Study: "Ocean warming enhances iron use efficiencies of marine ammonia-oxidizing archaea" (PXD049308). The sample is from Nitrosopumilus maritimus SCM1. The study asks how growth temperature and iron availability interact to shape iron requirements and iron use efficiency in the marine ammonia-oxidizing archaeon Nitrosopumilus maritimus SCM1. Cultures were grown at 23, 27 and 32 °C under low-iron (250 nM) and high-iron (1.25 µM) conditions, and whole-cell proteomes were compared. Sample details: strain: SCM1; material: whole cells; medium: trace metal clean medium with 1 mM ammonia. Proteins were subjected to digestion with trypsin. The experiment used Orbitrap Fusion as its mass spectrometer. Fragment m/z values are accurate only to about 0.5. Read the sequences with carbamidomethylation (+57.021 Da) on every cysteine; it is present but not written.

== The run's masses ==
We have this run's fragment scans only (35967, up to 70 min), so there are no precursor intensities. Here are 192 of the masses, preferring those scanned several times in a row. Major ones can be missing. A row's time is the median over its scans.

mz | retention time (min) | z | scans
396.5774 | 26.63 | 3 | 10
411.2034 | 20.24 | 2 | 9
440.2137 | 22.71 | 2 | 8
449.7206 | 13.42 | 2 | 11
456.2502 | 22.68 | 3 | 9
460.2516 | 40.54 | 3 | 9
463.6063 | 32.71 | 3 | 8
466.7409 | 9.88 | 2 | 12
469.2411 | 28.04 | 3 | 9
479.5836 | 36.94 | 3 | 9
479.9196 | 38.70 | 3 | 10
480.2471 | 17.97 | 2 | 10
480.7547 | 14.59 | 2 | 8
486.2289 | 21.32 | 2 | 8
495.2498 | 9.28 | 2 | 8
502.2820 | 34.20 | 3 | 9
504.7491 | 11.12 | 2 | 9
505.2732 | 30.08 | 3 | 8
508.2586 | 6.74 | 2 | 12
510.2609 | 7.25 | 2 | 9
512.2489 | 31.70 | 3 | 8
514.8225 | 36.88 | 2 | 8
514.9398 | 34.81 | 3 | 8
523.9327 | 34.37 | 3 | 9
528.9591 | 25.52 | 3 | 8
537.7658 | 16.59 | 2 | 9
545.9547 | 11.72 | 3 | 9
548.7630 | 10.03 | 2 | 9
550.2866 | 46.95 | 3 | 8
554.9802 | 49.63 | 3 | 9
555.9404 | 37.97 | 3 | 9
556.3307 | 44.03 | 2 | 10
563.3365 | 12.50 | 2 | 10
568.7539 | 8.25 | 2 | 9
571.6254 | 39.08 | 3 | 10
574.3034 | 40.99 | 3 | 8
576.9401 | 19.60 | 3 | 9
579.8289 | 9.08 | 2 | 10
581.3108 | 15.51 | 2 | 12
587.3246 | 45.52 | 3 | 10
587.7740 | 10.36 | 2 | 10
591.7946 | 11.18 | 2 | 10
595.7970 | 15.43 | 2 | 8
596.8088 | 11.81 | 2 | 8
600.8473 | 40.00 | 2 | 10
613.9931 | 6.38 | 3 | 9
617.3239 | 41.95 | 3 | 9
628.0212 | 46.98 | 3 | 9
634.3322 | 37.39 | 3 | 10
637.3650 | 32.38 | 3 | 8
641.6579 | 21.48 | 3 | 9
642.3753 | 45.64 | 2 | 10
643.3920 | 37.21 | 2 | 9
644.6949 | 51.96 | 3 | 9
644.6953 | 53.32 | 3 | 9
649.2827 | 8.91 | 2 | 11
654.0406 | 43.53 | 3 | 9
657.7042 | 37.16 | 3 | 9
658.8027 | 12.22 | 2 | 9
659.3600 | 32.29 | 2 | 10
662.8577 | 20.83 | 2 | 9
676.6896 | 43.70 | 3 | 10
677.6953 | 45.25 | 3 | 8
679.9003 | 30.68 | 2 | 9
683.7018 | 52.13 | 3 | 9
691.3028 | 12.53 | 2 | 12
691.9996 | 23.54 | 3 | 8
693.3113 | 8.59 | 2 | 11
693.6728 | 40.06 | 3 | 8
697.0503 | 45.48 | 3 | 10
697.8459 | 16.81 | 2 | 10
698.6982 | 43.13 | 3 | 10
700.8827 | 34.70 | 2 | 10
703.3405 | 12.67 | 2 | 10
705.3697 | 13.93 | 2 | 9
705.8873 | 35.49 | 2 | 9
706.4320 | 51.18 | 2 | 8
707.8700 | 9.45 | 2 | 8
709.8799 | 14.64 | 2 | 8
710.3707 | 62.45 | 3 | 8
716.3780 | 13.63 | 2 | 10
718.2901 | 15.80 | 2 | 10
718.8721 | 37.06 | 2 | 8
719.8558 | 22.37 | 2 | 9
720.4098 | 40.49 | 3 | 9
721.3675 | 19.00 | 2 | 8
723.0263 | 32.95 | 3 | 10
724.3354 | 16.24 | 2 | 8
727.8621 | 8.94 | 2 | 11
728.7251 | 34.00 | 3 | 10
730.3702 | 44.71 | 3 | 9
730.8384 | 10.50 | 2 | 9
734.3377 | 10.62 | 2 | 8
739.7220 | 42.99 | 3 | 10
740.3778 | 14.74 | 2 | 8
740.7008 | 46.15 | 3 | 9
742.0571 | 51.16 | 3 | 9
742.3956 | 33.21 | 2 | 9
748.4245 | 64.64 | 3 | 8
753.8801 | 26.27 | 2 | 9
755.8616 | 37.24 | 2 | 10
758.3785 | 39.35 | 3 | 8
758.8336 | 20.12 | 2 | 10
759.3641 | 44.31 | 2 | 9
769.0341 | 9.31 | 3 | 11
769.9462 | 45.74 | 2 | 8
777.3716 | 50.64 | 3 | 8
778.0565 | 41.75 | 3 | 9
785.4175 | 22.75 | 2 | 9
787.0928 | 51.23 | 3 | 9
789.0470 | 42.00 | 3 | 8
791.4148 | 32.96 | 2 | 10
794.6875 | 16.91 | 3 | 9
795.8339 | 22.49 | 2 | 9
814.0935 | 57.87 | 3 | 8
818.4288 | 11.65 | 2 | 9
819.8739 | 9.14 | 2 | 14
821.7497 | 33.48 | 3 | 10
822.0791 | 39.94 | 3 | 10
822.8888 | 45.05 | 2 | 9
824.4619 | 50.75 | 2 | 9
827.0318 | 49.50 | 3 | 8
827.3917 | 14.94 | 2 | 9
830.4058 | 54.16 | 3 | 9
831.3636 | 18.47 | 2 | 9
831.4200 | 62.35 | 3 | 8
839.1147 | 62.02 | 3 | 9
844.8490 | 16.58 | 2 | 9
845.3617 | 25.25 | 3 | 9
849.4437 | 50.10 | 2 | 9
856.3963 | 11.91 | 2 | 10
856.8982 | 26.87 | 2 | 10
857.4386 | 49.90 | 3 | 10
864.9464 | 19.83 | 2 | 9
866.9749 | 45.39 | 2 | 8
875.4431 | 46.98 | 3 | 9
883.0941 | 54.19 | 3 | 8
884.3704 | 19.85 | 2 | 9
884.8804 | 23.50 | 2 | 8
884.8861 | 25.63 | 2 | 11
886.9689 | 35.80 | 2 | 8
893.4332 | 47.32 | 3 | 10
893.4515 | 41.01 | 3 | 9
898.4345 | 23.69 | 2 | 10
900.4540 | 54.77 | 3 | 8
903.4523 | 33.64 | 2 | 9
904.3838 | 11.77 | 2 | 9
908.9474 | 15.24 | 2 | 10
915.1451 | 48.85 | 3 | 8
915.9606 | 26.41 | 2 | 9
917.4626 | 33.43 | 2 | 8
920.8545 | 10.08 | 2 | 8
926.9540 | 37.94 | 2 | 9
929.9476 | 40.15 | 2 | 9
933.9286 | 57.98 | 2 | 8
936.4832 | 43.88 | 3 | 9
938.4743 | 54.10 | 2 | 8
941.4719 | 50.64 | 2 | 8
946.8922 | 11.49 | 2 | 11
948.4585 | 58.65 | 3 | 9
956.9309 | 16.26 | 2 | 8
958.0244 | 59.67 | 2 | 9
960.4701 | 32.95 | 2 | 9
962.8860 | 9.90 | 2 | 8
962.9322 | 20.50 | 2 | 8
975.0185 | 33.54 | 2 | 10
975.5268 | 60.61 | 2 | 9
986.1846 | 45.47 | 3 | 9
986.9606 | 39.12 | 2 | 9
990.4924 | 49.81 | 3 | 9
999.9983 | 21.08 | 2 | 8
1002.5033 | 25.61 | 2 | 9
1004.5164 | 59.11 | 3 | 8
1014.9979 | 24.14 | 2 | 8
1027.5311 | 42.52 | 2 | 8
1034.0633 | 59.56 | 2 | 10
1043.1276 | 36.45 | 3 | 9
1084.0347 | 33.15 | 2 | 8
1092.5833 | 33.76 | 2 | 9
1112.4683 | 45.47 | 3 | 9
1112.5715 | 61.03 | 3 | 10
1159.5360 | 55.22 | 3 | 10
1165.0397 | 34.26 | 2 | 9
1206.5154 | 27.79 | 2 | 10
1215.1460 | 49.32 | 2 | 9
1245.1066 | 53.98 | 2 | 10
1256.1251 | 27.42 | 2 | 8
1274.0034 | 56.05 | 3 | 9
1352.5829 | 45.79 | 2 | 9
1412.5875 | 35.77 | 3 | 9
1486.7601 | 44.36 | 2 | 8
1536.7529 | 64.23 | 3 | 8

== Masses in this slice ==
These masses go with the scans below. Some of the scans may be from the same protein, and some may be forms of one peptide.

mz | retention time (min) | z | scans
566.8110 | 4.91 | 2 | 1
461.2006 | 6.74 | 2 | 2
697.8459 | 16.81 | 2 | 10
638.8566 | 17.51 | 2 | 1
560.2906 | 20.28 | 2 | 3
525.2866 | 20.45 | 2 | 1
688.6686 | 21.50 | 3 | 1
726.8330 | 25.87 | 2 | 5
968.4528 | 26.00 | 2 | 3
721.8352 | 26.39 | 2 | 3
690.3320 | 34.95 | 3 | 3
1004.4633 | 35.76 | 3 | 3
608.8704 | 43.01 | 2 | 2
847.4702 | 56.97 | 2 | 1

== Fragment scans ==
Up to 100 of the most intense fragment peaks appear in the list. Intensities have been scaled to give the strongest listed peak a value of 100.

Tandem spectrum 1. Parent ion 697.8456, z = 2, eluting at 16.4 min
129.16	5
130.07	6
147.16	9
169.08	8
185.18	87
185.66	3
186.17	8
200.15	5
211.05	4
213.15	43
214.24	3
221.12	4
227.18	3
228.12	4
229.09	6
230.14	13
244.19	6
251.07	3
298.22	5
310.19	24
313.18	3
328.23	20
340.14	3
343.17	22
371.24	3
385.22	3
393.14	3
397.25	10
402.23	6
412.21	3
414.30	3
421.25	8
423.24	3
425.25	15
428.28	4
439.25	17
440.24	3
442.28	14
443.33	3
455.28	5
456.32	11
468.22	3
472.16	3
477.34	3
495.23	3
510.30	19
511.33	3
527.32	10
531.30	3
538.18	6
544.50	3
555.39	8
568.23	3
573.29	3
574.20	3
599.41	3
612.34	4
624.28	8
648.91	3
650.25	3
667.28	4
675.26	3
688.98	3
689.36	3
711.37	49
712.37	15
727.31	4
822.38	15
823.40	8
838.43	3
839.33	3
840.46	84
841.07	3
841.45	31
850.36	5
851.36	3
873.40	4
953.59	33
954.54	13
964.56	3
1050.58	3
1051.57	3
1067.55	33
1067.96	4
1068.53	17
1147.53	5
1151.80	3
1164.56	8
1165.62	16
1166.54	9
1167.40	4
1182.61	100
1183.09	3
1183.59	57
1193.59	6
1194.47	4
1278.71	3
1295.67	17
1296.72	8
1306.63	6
Fragment annotation: 129.16: y1-H2O, 147.16: y1, 185.18: a2, 213.15: b2, 310.19: y2 or b3-H2O, 328.23: b3, 414.30: a4, 425.25: b4-NH3, 439.25: y3, 440.24: y3 isotope, 442.28: b4, 443.33: b4 isotope, 510.30: y4, 511.33: y4 isotope, 527.32: a5, 555.39: b5, 624.28: y5, 667.28: b6-NH3, 711.37: y6, 712.37: y6 isotope, 822.38: y7-H2O, 840.46: y7, 953.59: y8, 954.54: y8 isotope, 1050.58: y9-NH3, 1067.55: y9, 1164.56: y10-H2O, 1165.62: y10-NH3, 1166.54: y10-NH3 isotope, 1182.61: y10, 1278.71: y11-NH3, 1295.67: y11, 1296.72: y11 isotope
Leading candidate: VLDNLESNAEYK (confidence 0.99)

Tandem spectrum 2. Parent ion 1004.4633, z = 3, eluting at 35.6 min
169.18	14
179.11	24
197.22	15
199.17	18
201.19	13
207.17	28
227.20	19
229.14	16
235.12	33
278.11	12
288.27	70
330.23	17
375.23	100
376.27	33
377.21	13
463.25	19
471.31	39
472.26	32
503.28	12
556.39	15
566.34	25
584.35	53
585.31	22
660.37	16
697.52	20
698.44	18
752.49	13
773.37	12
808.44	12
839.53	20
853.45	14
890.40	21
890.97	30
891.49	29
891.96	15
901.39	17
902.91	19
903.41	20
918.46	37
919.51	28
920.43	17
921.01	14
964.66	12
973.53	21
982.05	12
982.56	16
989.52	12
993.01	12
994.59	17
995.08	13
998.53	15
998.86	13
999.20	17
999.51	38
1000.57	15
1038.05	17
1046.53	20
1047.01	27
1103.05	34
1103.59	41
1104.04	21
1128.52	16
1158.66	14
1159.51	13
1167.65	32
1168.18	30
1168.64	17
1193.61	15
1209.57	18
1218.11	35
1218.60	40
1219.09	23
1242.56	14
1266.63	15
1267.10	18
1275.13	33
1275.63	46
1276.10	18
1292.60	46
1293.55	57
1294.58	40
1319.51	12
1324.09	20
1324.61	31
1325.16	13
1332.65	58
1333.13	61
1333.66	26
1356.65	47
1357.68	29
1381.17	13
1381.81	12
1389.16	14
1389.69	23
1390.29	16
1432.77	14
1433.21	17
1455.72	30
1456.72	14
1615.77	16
Fragment annotation: 207.17: a2, 235.12: b2, 288.27: y2, 330.23: b3-H2O, 463.25: b4, 566.34: y4, 660.37: b6-H2O, 752.49: y6, 839.53: y7, 853.45: y14 2+, 903.41: b8-NH3, 982.05: y16 2+, 999.51: y8, 1000.57: y8 isotope, 1046.53: y17 2+, 1103.05: y18 2+, 1128.52: y9, 1167.65: y19 2+, 1218.11: y20 2+, 1242.56: y10, 1275.13: y21 2+, 1332.65: y22 2+, 1356.65: y11, 1357.68: y11 isotope, 1389.16: y23 2+, 1432.77: y24 2+, 1455.72: y12, 1456.72: y12 isotope
Leading candidate: FSLDNTELEQEHLVNNECSSVYDLR (confidence 0.99)

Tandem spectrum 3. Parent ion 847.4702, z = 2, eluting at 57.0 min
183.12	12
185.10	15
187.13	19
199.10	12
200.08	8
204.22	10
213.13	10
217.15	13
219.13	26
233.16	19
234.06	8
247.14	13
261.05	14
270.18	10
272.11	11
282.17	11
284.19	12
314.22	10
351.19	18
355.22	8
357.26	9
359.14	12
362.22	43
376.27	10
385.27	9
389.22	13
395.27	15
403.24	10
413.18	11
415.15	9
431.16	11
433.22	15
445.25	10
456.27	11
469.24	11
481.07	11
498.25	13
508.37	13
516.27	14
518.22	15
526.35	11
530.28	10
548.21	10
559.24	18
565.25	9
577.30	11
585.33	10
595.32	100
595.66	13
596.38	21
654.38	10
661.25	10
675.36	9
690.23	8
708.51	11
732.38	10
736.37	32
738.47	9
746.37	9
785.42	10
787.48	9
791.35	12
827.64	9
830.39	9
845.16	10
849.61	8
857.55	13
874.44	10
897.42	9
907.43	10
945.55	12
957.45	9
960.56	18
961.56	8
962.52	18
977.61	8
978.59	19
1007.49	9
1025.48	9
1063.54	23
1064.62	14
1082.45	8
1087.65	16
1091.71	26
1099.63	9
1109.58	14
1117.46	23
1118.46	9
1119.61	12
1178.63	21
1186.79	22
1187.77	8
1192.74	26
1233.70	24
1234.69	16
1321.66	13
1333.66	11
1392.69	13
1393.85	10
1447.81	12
Fragment annotation: 187.13: y2-NH3, 204.22: y2, 219.13: a2, 247.14: b2, 351.19: y3, 362.22: b3, 433.22: a4, 498.25: y4, 518.22: b5, 577.30: y5-H2O, 595.32: y5, 708.51: y6, 1063.54: y9, 1064.62: y9 isotope, 1099.63: b10, 1178.63: b11-H2O, 1233.70: y11, 1234.69: y11 isotope, 1447.81: y13
Leading candidate: FVDVGINQLIPFFGK (confidence 0.99)

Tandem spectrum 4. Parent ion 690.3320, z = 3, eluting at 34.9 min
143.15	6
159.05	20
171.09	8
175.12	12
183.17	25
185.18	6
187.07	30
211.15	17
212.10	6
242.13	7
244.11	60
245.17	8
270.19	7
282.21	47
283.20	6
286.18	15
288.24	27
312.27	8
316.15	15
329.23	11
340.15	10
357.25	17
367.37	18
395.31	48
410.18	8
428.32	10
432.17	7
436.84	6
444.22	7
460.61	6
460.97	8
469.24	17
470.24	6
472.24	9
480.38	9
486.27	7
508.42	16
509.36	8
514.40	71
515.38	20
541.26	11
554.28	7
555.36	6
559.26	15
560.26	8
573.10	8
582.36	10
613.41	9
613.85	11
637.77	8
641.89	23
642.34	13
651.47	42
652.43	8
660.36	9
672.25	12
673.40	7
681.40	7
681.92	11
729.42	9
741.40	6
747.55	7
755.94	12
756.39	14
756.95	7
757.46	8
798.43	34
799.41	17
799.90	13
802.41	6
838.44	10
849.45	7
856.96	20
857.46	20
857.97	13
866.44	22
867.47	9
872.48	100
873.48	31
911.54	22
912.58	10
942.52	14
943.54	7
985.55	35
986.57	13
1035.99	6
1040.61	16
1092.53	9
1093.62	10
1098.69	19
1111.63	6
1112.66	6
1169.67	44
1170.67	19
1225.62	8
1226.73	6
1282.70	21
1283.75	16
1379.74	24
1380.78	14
Fragment annotation: 159.05: a2, 175.12: y1, 187.07: b2, 244.11: b3, 270.19: y2-H2O, 288.24: y2, 329.23: a4, 357.25: b4, 444.22: a5, 472.24: b5, 514.40: y4, 541.26: b6-H2O, 559.26: b6, 560.26: b6 isotope, 613.41: y11 2+, 641.89: y12 2+, 651.47: y5, 652.43: y5 isotope, 672.25: b7-H2O, 681.40: y13-H2O 2+, 755.94: y14 2+, 798.43: y6, 856.96: y16 2+, 911.54: y7, 912.58: y7 isotope, 1040.61: y8, 1093.62: y9-H2O, 1111.63: y9, 1225.62: y11, 1226.73: y11 isotope, 1282.70: y12, 1283.75: y12 isotope, 1379.74: y13, 1380.78: y13 isotope
Leading candidate: DAGLDSMPGGGAELFHPEIR (confidence 0.99)

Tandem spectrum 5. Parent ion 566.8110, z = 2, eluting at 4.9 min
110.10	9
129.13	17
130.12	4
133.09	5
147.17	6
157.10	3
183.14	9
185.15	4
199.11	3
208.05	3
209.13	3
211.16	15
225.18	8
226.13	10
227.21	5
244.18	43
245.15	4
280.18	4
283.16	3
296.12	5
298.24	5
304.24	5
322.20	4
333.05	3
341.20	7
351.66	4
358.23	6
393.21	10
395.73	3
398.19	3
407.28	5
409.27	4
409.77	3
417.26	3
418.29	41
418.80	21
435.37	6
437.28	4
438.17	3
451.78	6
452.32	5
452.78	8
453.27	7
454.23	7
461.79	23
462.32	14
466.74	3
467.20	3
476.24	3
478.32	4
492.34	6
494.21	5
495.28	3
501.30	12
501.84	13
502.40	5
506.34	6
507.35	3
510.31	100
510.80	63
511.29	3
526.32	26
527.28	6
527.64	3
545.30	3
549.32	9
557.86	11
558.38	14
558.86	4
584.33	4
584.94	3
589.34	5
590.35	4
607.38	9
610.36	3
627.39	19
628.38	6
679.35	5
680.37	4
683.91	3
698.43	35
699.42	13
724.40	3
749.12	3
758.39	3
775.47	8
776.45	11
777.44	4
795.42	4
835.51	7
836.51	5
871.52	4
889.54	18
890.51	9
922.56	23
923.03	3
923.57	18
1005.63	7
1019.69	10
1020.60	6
Fragment annotation: 110.10: imm H, 129.13: y1-H2O, 147.17: y1, 183.14: a2, 211.16: b2, 226.13: y2-H2O, 244.18: y2, 280.18: b3-H2O, 298.24: b3, 358.23: y3, 407.28: a4, 417.26: b4-H2O, 418.29: y8 2+, 435.37: b4, 452.78: y9-H2O 2+, 461.79: y9 2+, 478.32: a5, 501.30: y10-H2O 2+, 506.34: b5, 510.31: y10 2+, 526.32: y5, 527.28: y5 isotope, 557.86: p-H2O 2+, 589.34: b6-H2O, 607.38: b6, 610.36: y6-NH3, 627.39: y6, 628.38: y6 isotope, 698.43: y7, 699.42: y7 isotope, 775.47: b8, 835.51: y8, 871.52: b9-H2O, 889.54: b9, 890.51: b9 isotope, 922.56: y9, 1019.69: y10, 1020.60: y10 isotope
Leading candidate: IPSHATPANPK (confidence 0.99)

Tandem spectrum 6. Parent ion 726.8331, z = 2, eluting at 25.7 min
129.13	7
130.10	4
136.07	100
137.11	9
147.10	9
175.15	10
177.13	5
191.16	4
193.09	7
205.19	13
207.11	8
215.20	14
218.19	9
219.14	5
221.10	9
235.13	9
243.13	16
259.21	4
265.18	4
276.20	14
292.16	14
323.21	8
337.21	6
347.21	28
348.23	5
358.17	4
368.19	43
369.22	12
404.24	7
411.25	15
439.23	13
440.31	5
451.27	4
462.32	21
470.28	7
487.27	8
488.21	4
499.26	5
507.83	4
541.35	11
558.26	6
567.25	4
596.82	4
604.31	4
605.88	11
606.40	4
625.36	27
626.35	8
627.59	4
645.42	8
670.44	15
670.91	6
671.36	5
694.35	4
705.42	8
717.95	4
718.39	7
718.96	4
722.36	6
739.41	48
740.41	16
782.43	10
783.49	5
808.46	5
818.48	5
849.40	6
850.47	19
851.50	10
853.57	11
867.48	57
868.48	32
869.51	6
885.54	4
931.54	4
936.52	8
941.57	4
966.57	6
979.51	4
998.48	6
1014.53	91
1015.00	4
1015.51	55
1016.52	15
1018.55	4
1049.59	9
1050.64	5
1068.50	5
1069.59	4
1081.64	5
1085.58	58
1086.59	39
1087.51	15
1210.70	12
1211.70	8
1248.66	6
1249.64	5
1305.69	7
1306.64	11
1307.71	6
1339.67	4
Fragment annotation: 136.07: imm Y, 175.15: y1, 177.13: a2, 205.19: b2, 259.21: y2-NH3, 276.20: y2, 347.21: y3, 368.19: b3, 369.22: b3 isotope, 411.25: a4, 439.23: b4, 440.31: b4 isotope, 462.32: y4, 507.83: y8 2+, 558.26: a5, 625.36: y5, 626.35: y5 isotope, 717.95: p-H2O 2+, 722.36: y6-NH3, 739.41: y6, 740.41: y6 isotope, 849.40: y7-H2O, 850.47: y7-NH3, 851.50: y7-NH3 isotope, 867.48: y7, 868.48: y7 isotope, 1014.53: y8, 1068.50: y9-NH3, 1069.59: y9-NH3 isotope, 1085.58: y9, 1086.59: y9 isotope, 1248.66: y10, 1249.64: y10 isotope, 1305.69: y11
Leading candidate: FGYAFQNYDATR (confidence 0.99)

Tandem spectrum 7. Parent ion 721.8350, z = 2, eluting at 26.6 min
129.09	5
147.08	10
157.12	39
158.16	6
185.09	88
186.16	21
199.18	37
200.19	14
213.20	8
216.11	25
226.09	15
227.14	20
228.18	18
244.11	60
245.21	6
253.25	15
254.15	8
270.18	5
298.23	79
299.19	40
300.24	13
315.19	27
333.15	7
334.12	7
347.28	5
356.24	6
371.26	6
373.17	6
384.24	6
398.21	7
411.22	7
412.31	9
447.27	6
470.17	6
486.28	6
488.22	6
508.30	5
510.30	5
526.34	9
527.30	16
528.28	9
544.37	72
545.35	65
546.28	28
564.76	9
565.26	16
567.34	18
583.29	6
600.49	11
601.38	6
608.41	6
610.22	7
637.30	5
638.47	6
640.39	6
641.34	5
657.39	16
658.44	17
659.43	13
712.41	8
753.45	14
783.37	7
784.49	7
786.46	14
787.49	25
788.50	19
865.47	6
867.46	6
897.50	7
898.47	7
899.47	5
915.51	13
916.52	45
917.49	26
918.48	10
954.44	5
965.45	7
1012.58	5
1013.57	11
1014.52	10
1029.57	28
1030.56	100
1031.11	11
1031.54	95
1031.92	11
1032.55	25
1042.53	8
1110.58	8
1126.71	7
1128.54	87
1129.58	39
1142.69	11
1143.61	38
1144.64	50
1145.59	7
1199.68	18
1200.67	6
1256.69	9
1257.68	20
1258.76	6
Fragment annotation: 129.09: y1-H2O, 147.08: y1, 216.11: a2, 226.09: b2-H2O, 227.14: b2-NH3, 244.11: b2, 298.23: b3-NH3, 315.19: b3, 347.28: y3, 384.24: a4, 412.31: b4, 527.30: b5, 564.76: y9 2+, 567.34: y5, 600.49: y10 2+, 753.45: y6, 915.51: b8-H2O, 916.52: y7, 917.49: y7 isotope, 1013.57: y8-H2O, 1031.54: y8, 1110.58: y9-H2O, 1128.54: y9, 1129.58: y9 isotope, 1199.68: y10, 1200.67: y10 isotope
Leading candidate: NEAPDYWGYTVK (confidence 0.99)

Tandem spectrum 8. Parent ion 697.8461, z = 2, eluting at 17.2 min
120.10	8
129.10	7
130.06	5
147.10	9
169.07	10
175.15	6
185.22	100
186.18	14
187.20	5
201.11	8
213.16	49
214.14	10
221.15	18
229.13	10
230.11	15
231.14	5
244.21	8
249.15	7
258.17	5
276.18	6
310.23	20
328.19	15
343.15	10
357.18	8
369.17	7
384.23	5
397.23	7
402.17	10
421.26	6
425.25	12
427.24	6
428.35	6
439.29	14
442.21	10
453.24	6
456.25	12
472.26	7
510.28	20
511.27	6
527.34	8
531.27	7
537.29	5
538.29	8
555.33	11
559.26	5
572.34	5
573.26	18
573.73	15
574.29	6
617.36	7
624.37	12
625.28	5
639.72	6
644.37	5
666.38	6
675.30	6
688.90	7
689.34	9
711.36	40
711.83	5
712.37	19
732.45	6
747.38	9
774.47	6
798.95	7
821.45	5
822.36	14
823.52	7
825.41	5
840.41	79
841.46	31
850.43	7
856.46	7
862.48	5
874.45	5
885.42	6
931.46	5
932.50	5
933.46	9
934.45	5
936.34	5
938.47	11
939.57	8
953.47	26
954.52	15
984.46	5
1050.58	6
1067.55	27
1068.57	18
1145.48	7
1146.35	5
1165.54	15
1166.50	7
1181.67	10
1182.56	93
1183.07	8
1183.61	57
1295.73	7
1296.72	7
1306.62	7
Same precursor as scan 1. Shared peaks include that scan's y4, y5, y6, y7, y8, y9, y10 and y11.
Fragment annotation: 129.10: y1-H2O, 147.10: y1, 185.22: a2, 213.16: b2, 310.23: y2 or b3-H2O, 328.19: b3, 421.26: y3-H2O, 425.25: b4-NH3, 439.29: y3, 442.21: b4, 510.28: y4, 511.27: y4 isotope, 527.34: a5, 537.29: b5-H2O, 538.29: b5-NH3, 555.33: b5, 624.37: y5, 625.28: y5 isotope, 666.38: b6-H2O, 688.90: p-H2O 2+, 711.36: y6, 822.36: y7-H2O, 823.52: y7-H2O isotope, 840.41: y7, 841.46: y7 isotope, 885.42: b8, 938.47: b9-H2O, 953.47: y8, 954.52: y8 isotope, 1050.58: y9-NH3, 1067.55: y9, 1068.57: y9 isotope, 1165.54: y10-NH3, 1166.50: y10-NH3 isotope, 1182.56: y10, 1295.73: y11, 1296.72: y11 isotope
Leading candidate: VLDNLESNAEYK (confidence 0.99)

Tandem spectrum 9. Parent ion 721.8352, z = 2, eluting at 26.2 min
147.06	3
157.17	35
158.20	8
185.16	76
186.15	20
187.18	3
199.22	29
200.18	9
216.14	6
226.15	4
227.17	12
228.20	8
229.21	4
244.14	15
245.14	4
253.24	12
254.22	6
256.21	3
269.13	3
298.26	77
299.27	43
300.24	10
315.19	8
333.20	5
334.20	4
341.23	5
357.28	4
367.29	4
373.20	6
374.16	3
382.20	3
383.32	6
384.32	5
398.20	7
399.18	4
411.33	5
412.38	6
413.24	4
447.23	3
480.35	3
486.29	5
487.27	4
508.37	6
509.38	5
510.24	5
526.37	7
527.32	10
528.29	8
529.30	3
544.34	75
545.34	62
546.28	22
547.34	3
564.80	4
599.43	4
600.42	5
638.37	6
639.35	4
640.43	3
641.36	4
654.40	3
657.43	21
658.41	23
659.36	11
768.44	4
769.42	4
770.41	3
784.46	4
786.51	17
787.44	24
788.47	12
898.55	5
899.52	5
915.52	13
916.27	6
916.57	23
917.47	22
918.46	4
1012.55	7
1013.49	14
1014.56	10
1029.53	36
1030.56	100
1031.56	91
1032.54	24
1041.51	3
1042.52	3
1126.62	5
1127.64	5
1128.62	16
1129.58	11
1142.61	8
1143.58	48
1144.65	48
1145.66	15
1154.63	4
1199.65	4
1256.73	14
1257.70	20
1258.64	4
Same precursor as scan 7 and at about the same time. Recurring here: that scan's b3, b4, b5, y1, y7, y8, y9 and y10.
Fragment annotation: 147.06: y1, 216.14: a2, 226.15: b2-H2O, 227.17: b2-NH3, 244.14: b2, 298.26: b3-NH3, 315.19: b3, 412.38: b4, 527.32: b5, 898.55: y7-H2O, 915.52: b8-H2O, 916.57: y7, 1013.49: y8-H2O, 1014.56: y8-H2O isotope, 1031.56: y8, 1032.54: y8 isotope, 1128.62: y9, 1129.58: y9 isotope, 1199.65: y10
Leading candidate: NEAPDYWGYTVK (confidence 0.99)

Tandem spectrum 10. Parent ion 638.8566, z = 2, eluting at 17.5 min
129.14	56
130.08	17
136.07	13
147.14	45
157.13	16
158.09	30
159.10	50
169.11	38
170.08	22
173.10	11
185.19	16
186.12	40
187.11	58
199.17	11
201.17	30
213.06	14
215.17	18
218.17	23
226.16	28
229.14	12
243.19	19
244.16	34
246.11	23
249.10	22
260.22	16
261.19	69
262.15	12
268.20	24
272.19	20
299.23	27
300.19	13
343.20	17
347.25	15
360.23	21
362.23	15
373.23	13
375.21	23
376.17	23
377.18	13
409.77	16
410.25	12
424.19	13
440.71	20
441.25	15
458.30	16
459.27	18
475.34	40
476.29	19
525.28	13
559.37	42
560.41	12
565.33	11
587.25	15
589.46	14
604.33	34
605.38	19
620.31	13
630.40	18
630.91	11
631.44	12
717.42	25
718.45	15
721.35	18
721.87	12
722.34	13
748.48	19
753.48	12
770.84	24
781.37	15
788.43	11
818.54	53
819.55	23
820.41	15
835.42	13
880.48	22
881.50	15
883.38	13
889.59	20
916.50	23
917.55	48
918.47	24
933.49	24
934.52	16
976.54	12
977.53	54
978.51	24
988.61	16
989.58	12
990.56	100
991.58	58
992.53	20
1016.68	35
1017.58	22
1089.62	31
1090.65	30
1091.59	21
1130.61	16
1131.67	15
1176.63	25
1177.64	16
Fragment annotation: 129.14: y1-H2O, 136.07: imm Y, 147.14: y1, 243.19: y2-H2O, 244.16: y2-NH3, 261.19: y2, 343.20: b3, 360.23: y3, 459.27: y4, 818.54: b7, 819.55: b7 isotope, 917.55: b8, 918.47: b8 isotope, 1016.68: b9, 1017.58: b9 isotope, 1130.61: b10
Leading candidate: ARDYLQAVVNK (confidence 0.90)

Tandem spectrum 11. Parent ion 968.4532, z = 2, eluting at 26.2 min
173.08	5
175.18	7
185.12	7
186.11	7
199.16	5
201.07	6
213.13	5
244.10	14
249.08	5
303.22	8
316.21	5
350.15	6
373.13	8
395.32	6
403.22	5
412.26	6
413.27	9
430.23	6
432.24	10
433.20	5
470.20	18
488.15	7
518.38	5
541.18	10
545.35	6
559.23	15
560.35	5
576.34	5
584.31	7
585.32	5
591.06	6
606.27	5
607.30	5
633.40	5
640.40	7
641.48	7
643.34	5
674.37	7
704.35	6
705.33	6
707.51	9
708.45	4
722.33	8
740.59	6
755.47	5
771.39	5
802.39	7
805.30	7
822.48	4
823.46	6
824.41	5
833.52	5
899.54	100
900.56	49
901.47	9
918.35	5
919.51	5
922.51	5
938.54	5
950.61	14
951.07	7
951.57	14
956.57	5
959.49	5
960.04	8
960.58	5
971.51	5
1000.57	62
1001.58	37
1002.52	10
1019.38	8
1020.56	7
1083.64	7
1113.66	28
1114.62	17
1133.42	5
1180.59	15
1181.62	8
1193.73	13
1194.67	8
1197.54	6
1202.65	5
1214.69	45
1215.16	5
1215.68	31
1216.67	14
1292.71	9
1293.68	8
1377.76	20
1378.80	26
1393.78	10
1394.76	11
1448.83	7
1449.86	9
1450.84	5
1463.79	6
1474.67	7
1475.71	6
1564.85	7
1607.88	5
Fragment annotation: 173.08: b2, 175.18: y1, 244.10: b3, 303.22: y2, 373.13: b4, 432.24: y3, 470.20: b5-H2O, 488.15: b5, 541.18: b6-H2O, 545.35: y4, 559.23: b6, 560.35: b6 isotope, 674.37: y5, 704.35: b7-H2O, 722.33: b7, 802.39: y6, 805.30: b8-H2O, 823.46: b8, 899.54: y7, 900.56: y7 isotope, 918.35: b9-H2O, 959.49: p-H2O 2+, 1000.57: y8, 1001.58: y8 isotope, 1019.38: b10-H2O, 1113.66: y9, 1114.62: y9 isotope, 1214.69: y10, 1377.76: y11, 1448.83: y12
Leading candidate: DGAEDAYTLTPQEIEQR (confidence 0.99)

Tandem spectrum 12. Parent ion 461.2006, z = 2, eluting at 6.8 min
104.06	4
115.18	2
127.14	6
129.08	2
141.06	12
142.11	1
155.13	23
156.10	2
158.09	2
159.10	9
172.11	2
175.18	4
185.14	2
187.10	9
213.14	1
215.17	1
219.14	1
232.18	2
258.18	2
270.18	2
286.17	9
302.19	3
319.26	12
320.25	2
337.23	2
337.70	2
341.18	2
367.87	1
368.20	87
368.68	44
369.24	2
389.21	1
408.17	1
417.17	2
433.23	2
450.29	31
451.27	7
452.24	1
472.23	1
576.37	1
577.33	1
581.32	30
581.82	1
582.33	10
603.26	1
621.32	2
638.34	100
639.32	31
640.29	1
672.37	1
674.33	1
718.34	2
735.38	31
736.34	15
Fragment annotation: 104.06: imm M, 159.10: a2, 175.18: y1, 187.10: b2, 302.19: y3-NH3, 319.26: y3, 341.18: b4, 368.20: y7 2+, 450.29: y4, 451.27: y4 isotope, 581.32: y5, 638.34: y6, 639.32: y6 isotope, 735.38: y7, 736.34: y7 isotope
Leading candidate: ADPGMMSGR (confidence 0.99)

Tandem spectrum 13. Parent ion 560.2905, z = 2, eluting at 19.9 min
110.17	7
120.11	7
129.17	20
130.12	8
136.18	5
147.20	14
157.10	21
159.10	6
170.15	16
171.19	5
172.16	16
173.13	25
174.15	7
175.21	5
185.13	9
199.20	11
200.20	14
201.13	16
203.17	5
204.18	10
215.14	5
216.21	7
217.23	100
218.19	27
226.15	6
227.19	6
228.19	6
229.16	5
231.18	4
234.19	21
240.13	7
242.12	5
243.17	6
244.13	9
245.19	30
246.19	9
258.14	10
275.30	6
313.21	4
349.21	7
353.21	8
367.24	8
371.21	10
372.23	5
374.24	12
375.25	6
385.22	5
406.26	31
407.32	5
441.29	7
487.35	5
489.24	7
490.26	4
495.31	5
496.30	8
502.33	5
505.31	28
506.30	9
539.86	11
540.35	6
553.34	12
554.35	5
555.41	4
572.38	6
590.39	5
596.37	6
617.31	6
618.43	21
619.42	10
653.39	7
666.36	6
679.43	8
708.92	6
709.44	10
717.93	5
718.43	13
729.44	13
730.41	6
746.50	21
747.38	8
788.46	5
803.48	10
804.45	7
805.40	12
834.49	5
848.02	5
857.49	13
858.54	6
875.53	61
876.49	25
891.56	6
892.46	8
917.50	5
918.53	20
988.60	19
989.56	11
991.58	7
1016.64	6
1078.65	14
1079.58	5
Fragment annotation: 129.17: y1-H2O, 147.20: y1, 216.21: y2-H2O, 217.23: a2, 227.19: b2-H2O, 234.19: y2, 245.19: b2, 349.21: y3, 374.24: b3, 406.26: y4, 407.32: y4 isotope, 487.35: y5-H2O, 502.33: b4, 505.31: y5, 506.30: y5 isotope, 618.43: y6, 619.42: y6 isotope, 729.44: y7-NH3, 730.41: y7-NH3 isotope, 746.50: y7, 747.38: y7 isotope, 857.49: y8-H2O, 875.53: y8, 876.49: y8 isotope, 988.60: y9, 989.56: y9 isotope
Leading candidate: MLEQLVGDSK (confidence 0.99)

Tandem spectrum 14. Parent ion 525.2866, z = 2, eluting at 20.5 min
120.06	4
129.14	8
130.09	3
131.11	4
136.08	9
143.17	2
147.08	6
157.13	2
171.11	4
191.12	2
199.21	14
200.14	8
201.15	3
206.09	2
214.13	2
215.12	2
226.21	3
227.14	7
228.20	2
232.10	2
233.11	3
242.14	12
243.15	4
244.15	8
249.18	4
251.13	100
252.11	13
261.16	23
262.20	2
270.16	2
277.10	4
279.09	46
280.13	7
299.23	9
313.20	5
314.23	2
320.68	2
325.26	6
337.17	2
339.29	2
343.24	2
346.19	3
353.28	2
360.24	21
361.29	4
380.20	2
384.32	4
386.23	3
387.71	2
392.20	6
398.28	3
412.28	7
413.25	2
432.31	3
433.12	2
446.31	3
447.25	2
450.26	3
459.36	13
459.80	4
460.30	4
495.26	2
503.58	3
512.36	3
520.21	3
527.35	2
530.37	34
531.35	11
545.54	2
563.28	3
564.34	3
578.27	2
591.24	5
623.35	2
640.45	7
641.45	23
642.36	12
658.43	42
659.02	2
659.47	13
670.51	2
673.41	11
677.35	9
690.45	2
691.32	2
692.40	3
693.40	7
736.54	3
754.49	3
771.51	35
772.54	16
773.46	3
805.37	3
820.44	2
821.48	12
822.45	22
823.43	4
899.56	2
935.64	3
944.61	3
Compared with scan 10, this peptide measures about 227.14 Da lighter. The peaks in common include that scan's y1, y3 and y4. Shifted by that mass: that scan's b7 to 591.24 (b5 here), b8 to 690.45 (b6 here).
Fragment annotation: 129.14: y1-H2O, 136.08: imm Y, 147.08: y1, 244.15: y2-NH3, 251.13: a2, 261.16: y2 or b2-H2O, 279.09: b2, 360.24: y3, 361.29: y3 isotope, 392.20: b3, 459.36: y4, 512.36: y5-H2O, 520.21: b4, 530.37: y5, 531.35: y5 isotope, 563.28: a5, 591.24: b5, 640.45: y6-H2O, 641.45: y6-NH3, 642.36: y6-NH3 isotope, 658.43: y6, 673.41: b6-NH3, 690.45: b6, 754.49: y7-NH3, 771.51: y7, 772.54: y7 isotope
Leading candidate: DYLQAVVNK (confidence 0.99)

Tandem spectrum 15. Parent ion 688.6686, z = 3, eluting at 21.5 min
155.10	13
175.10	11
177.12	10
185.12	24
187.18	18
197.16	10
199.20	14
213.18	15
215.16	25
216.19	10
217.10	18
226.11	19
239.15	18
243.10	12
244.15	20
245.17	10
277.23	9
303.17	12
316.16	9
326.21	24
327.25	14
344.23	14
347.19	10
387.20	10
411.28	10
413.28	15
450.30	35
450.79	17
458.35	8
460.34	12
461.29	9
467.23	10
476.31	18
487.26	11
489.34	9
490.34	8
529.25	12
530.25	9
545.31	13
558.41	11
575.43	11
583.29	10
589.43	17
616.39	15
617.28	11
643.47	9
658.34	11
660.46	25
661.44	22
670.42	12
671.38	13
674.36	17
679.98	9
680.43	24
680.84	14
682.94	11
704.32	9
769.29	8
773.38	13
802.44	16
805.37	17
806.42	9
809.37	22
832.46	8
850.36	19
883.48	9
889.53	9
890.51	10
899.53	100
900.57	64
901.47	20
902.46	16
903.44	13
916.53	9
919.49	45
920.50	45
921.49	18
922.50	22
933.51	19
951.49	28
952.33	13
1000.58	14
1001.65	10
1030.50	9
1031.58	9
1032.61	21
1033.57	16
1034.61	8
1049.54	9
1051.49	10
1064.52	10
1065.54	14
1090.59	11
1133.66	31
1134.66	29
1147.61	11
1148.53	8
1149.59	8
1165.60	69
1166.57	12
Against scan 11, the neutral mass is about 128.09 Da heavier. The peaks in common include scan 11's y1, y2, y4, y5, y6, y7 and y8. Moved by the same mass: scan 11's b5 to 616.39 (b6 here), b7 to 850.36 (b8 here), b8 to 951.49 (b9 here).
Fragment annotation: 175.10: y1, 244.15: b2, 303.17: y2, 344.23: b7 2+ or a4, 450.30: y7 2+, 476.31: b9 2+, 545.31: y4, 583.29: b11 2+, 616.39: b6, 674.36: y5, 802.44: y6, 850.36: b8, 899.53: y7, 900.57: y7 isotope, 951.49: b9, 952.33: b9 isotope, 1000.58: y8, 1001.65: y8 isotope, 1064.52: b10, 1147.61: b11-H2O, 1148.53: b11-H2O isotope, 1165.60: b11, 1166.57: b11 isotope
Leading candidate: KDGAEDAYTLTPQEIEQR (confidence 0.99)

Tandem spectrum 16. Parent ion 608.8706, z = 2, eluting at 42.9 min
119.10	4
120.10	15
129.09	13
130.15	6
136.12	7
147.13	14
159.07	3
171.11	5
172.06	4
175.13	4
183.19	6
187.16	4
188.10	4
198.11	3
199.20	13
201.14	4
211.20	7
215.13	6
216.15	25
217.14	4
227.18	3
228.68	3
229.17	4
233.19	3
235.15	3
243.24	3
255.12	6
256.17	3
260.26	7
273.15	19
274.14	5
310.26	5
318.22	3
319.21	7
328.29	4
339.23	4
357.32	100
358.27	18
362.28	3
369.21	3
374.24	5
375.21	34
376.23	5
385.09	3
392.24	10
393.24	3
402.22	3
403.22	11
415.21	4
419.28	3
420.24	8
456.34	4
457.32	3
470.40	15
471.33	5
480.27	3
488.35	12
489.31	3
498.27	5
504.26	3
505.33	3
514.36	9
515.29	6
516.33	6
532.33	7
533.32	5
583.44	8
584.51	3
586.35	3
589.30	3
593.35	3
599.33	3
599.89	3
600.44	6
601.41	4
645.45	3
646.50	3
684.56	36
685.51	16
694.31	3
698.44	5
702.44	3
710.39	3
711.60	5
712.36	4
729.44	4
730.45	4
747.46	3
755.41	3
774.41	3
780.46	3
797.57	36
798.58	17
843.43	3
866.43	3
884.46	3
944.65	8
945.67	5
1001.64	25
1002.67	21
Fragment annotation: 120.10: imm F, 129.09: y1-H2O, 147.13: y1, 198.11: b2-H2O, 199.20: b2-NH3, 216.15: b2, 243.24: y2-NH3, 255.12: b3-H2O, 260.26: y2, 273.15: b3, 339.23: y3-H2O, 357.32: y3, 358.27: y3 isotope, 392.24: a4, 402.22: b4-H2O, 403.22: b4-NH3, 420.24: b4, 470.40: y4, 471.33: y4 isotope, 516.33: b5-NH3, 583.44: y5, 584.51: y5 isotope, 684.56: y6, 685.51: y6 isotope, 729.44: b7-H2O, 747.46: b7, 797.57: y7, 798.58: y7 isotope, 944.65: y8, 945.67: y8 isotope, 1001.64: y9
Leading candidate: TNGFITLIPLK (confidence 0.99)

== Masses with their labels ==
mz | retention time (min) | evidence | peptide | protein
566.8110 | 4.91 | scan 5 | IPSHATPANPK | RNA methyltransferase protein (A9A5J5)
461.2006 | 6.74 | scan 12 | ADPGMMSGR | rpl22
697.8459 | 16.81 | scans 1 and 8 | VLDNLESNAEYK | rpl22
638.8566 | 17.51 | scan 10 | ARDYLQAVVNK | rpl22
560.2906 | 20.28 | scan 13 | MLEQLVGDSK | Radical SAM domain protein (A9A4E9)
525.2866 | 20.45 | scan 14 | DYLQAVVNK | rpl22
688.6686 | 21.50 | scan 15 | KDGAEDAYTLTPQEIEQR | Radical SAM domain protein (A9A4E9)
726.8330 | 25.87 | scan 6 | FGYAFQNYDATR | rpl22
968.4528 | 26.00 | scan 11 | DGAEDAYTLTPQEIEQR | Radical SAM domain protein (A9A4E9)
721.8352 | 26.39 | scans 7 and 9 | NEAPDYWGYTVK | RNA methyltransferase protein (A9A5J5)
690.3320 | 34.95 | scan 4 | DAGLDSMPGGGAELFHPEIR | Radical SAM domain protein (A9A4E9)
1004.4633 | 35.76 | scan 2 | FSLDNTELEQEHLVNNECSSVYDLR | Radical SAM domain protein (A9A4E9)
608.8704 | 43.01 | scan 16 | TNGFITLIPLK | Radical SAM domain protein (A9A4E9)
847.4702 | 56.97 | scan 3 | FVDVGINQLIPFFGK | RNA methyltransferase protein (A9A5J5)

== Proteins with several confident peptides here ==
- Scans 1, 6, 8, 10, 12 and 14: 5 peptides of Large ribosomal subunit protein uL22 (rpl22, A9A5J0). These scans cover residues 4-15, 46-56, 73-81 and 93-104 of its 152 residues.
- Scans 2, 4, 11, 13, 15 and 16: 6 peptides of Radical SAM domain protein (Nmar_0742, A9A4E9). These scans cover residues 1-10, 80-97, 168-187 and 243-278 of its 365 residues.
- Scans 3, 5, 7 and 9: 3 peptides of RNA methyltransferase protein (Nmar_0810, A9A5J5). These scans cover residues 90-100, 120-134 and 160-171 of its 270 residues.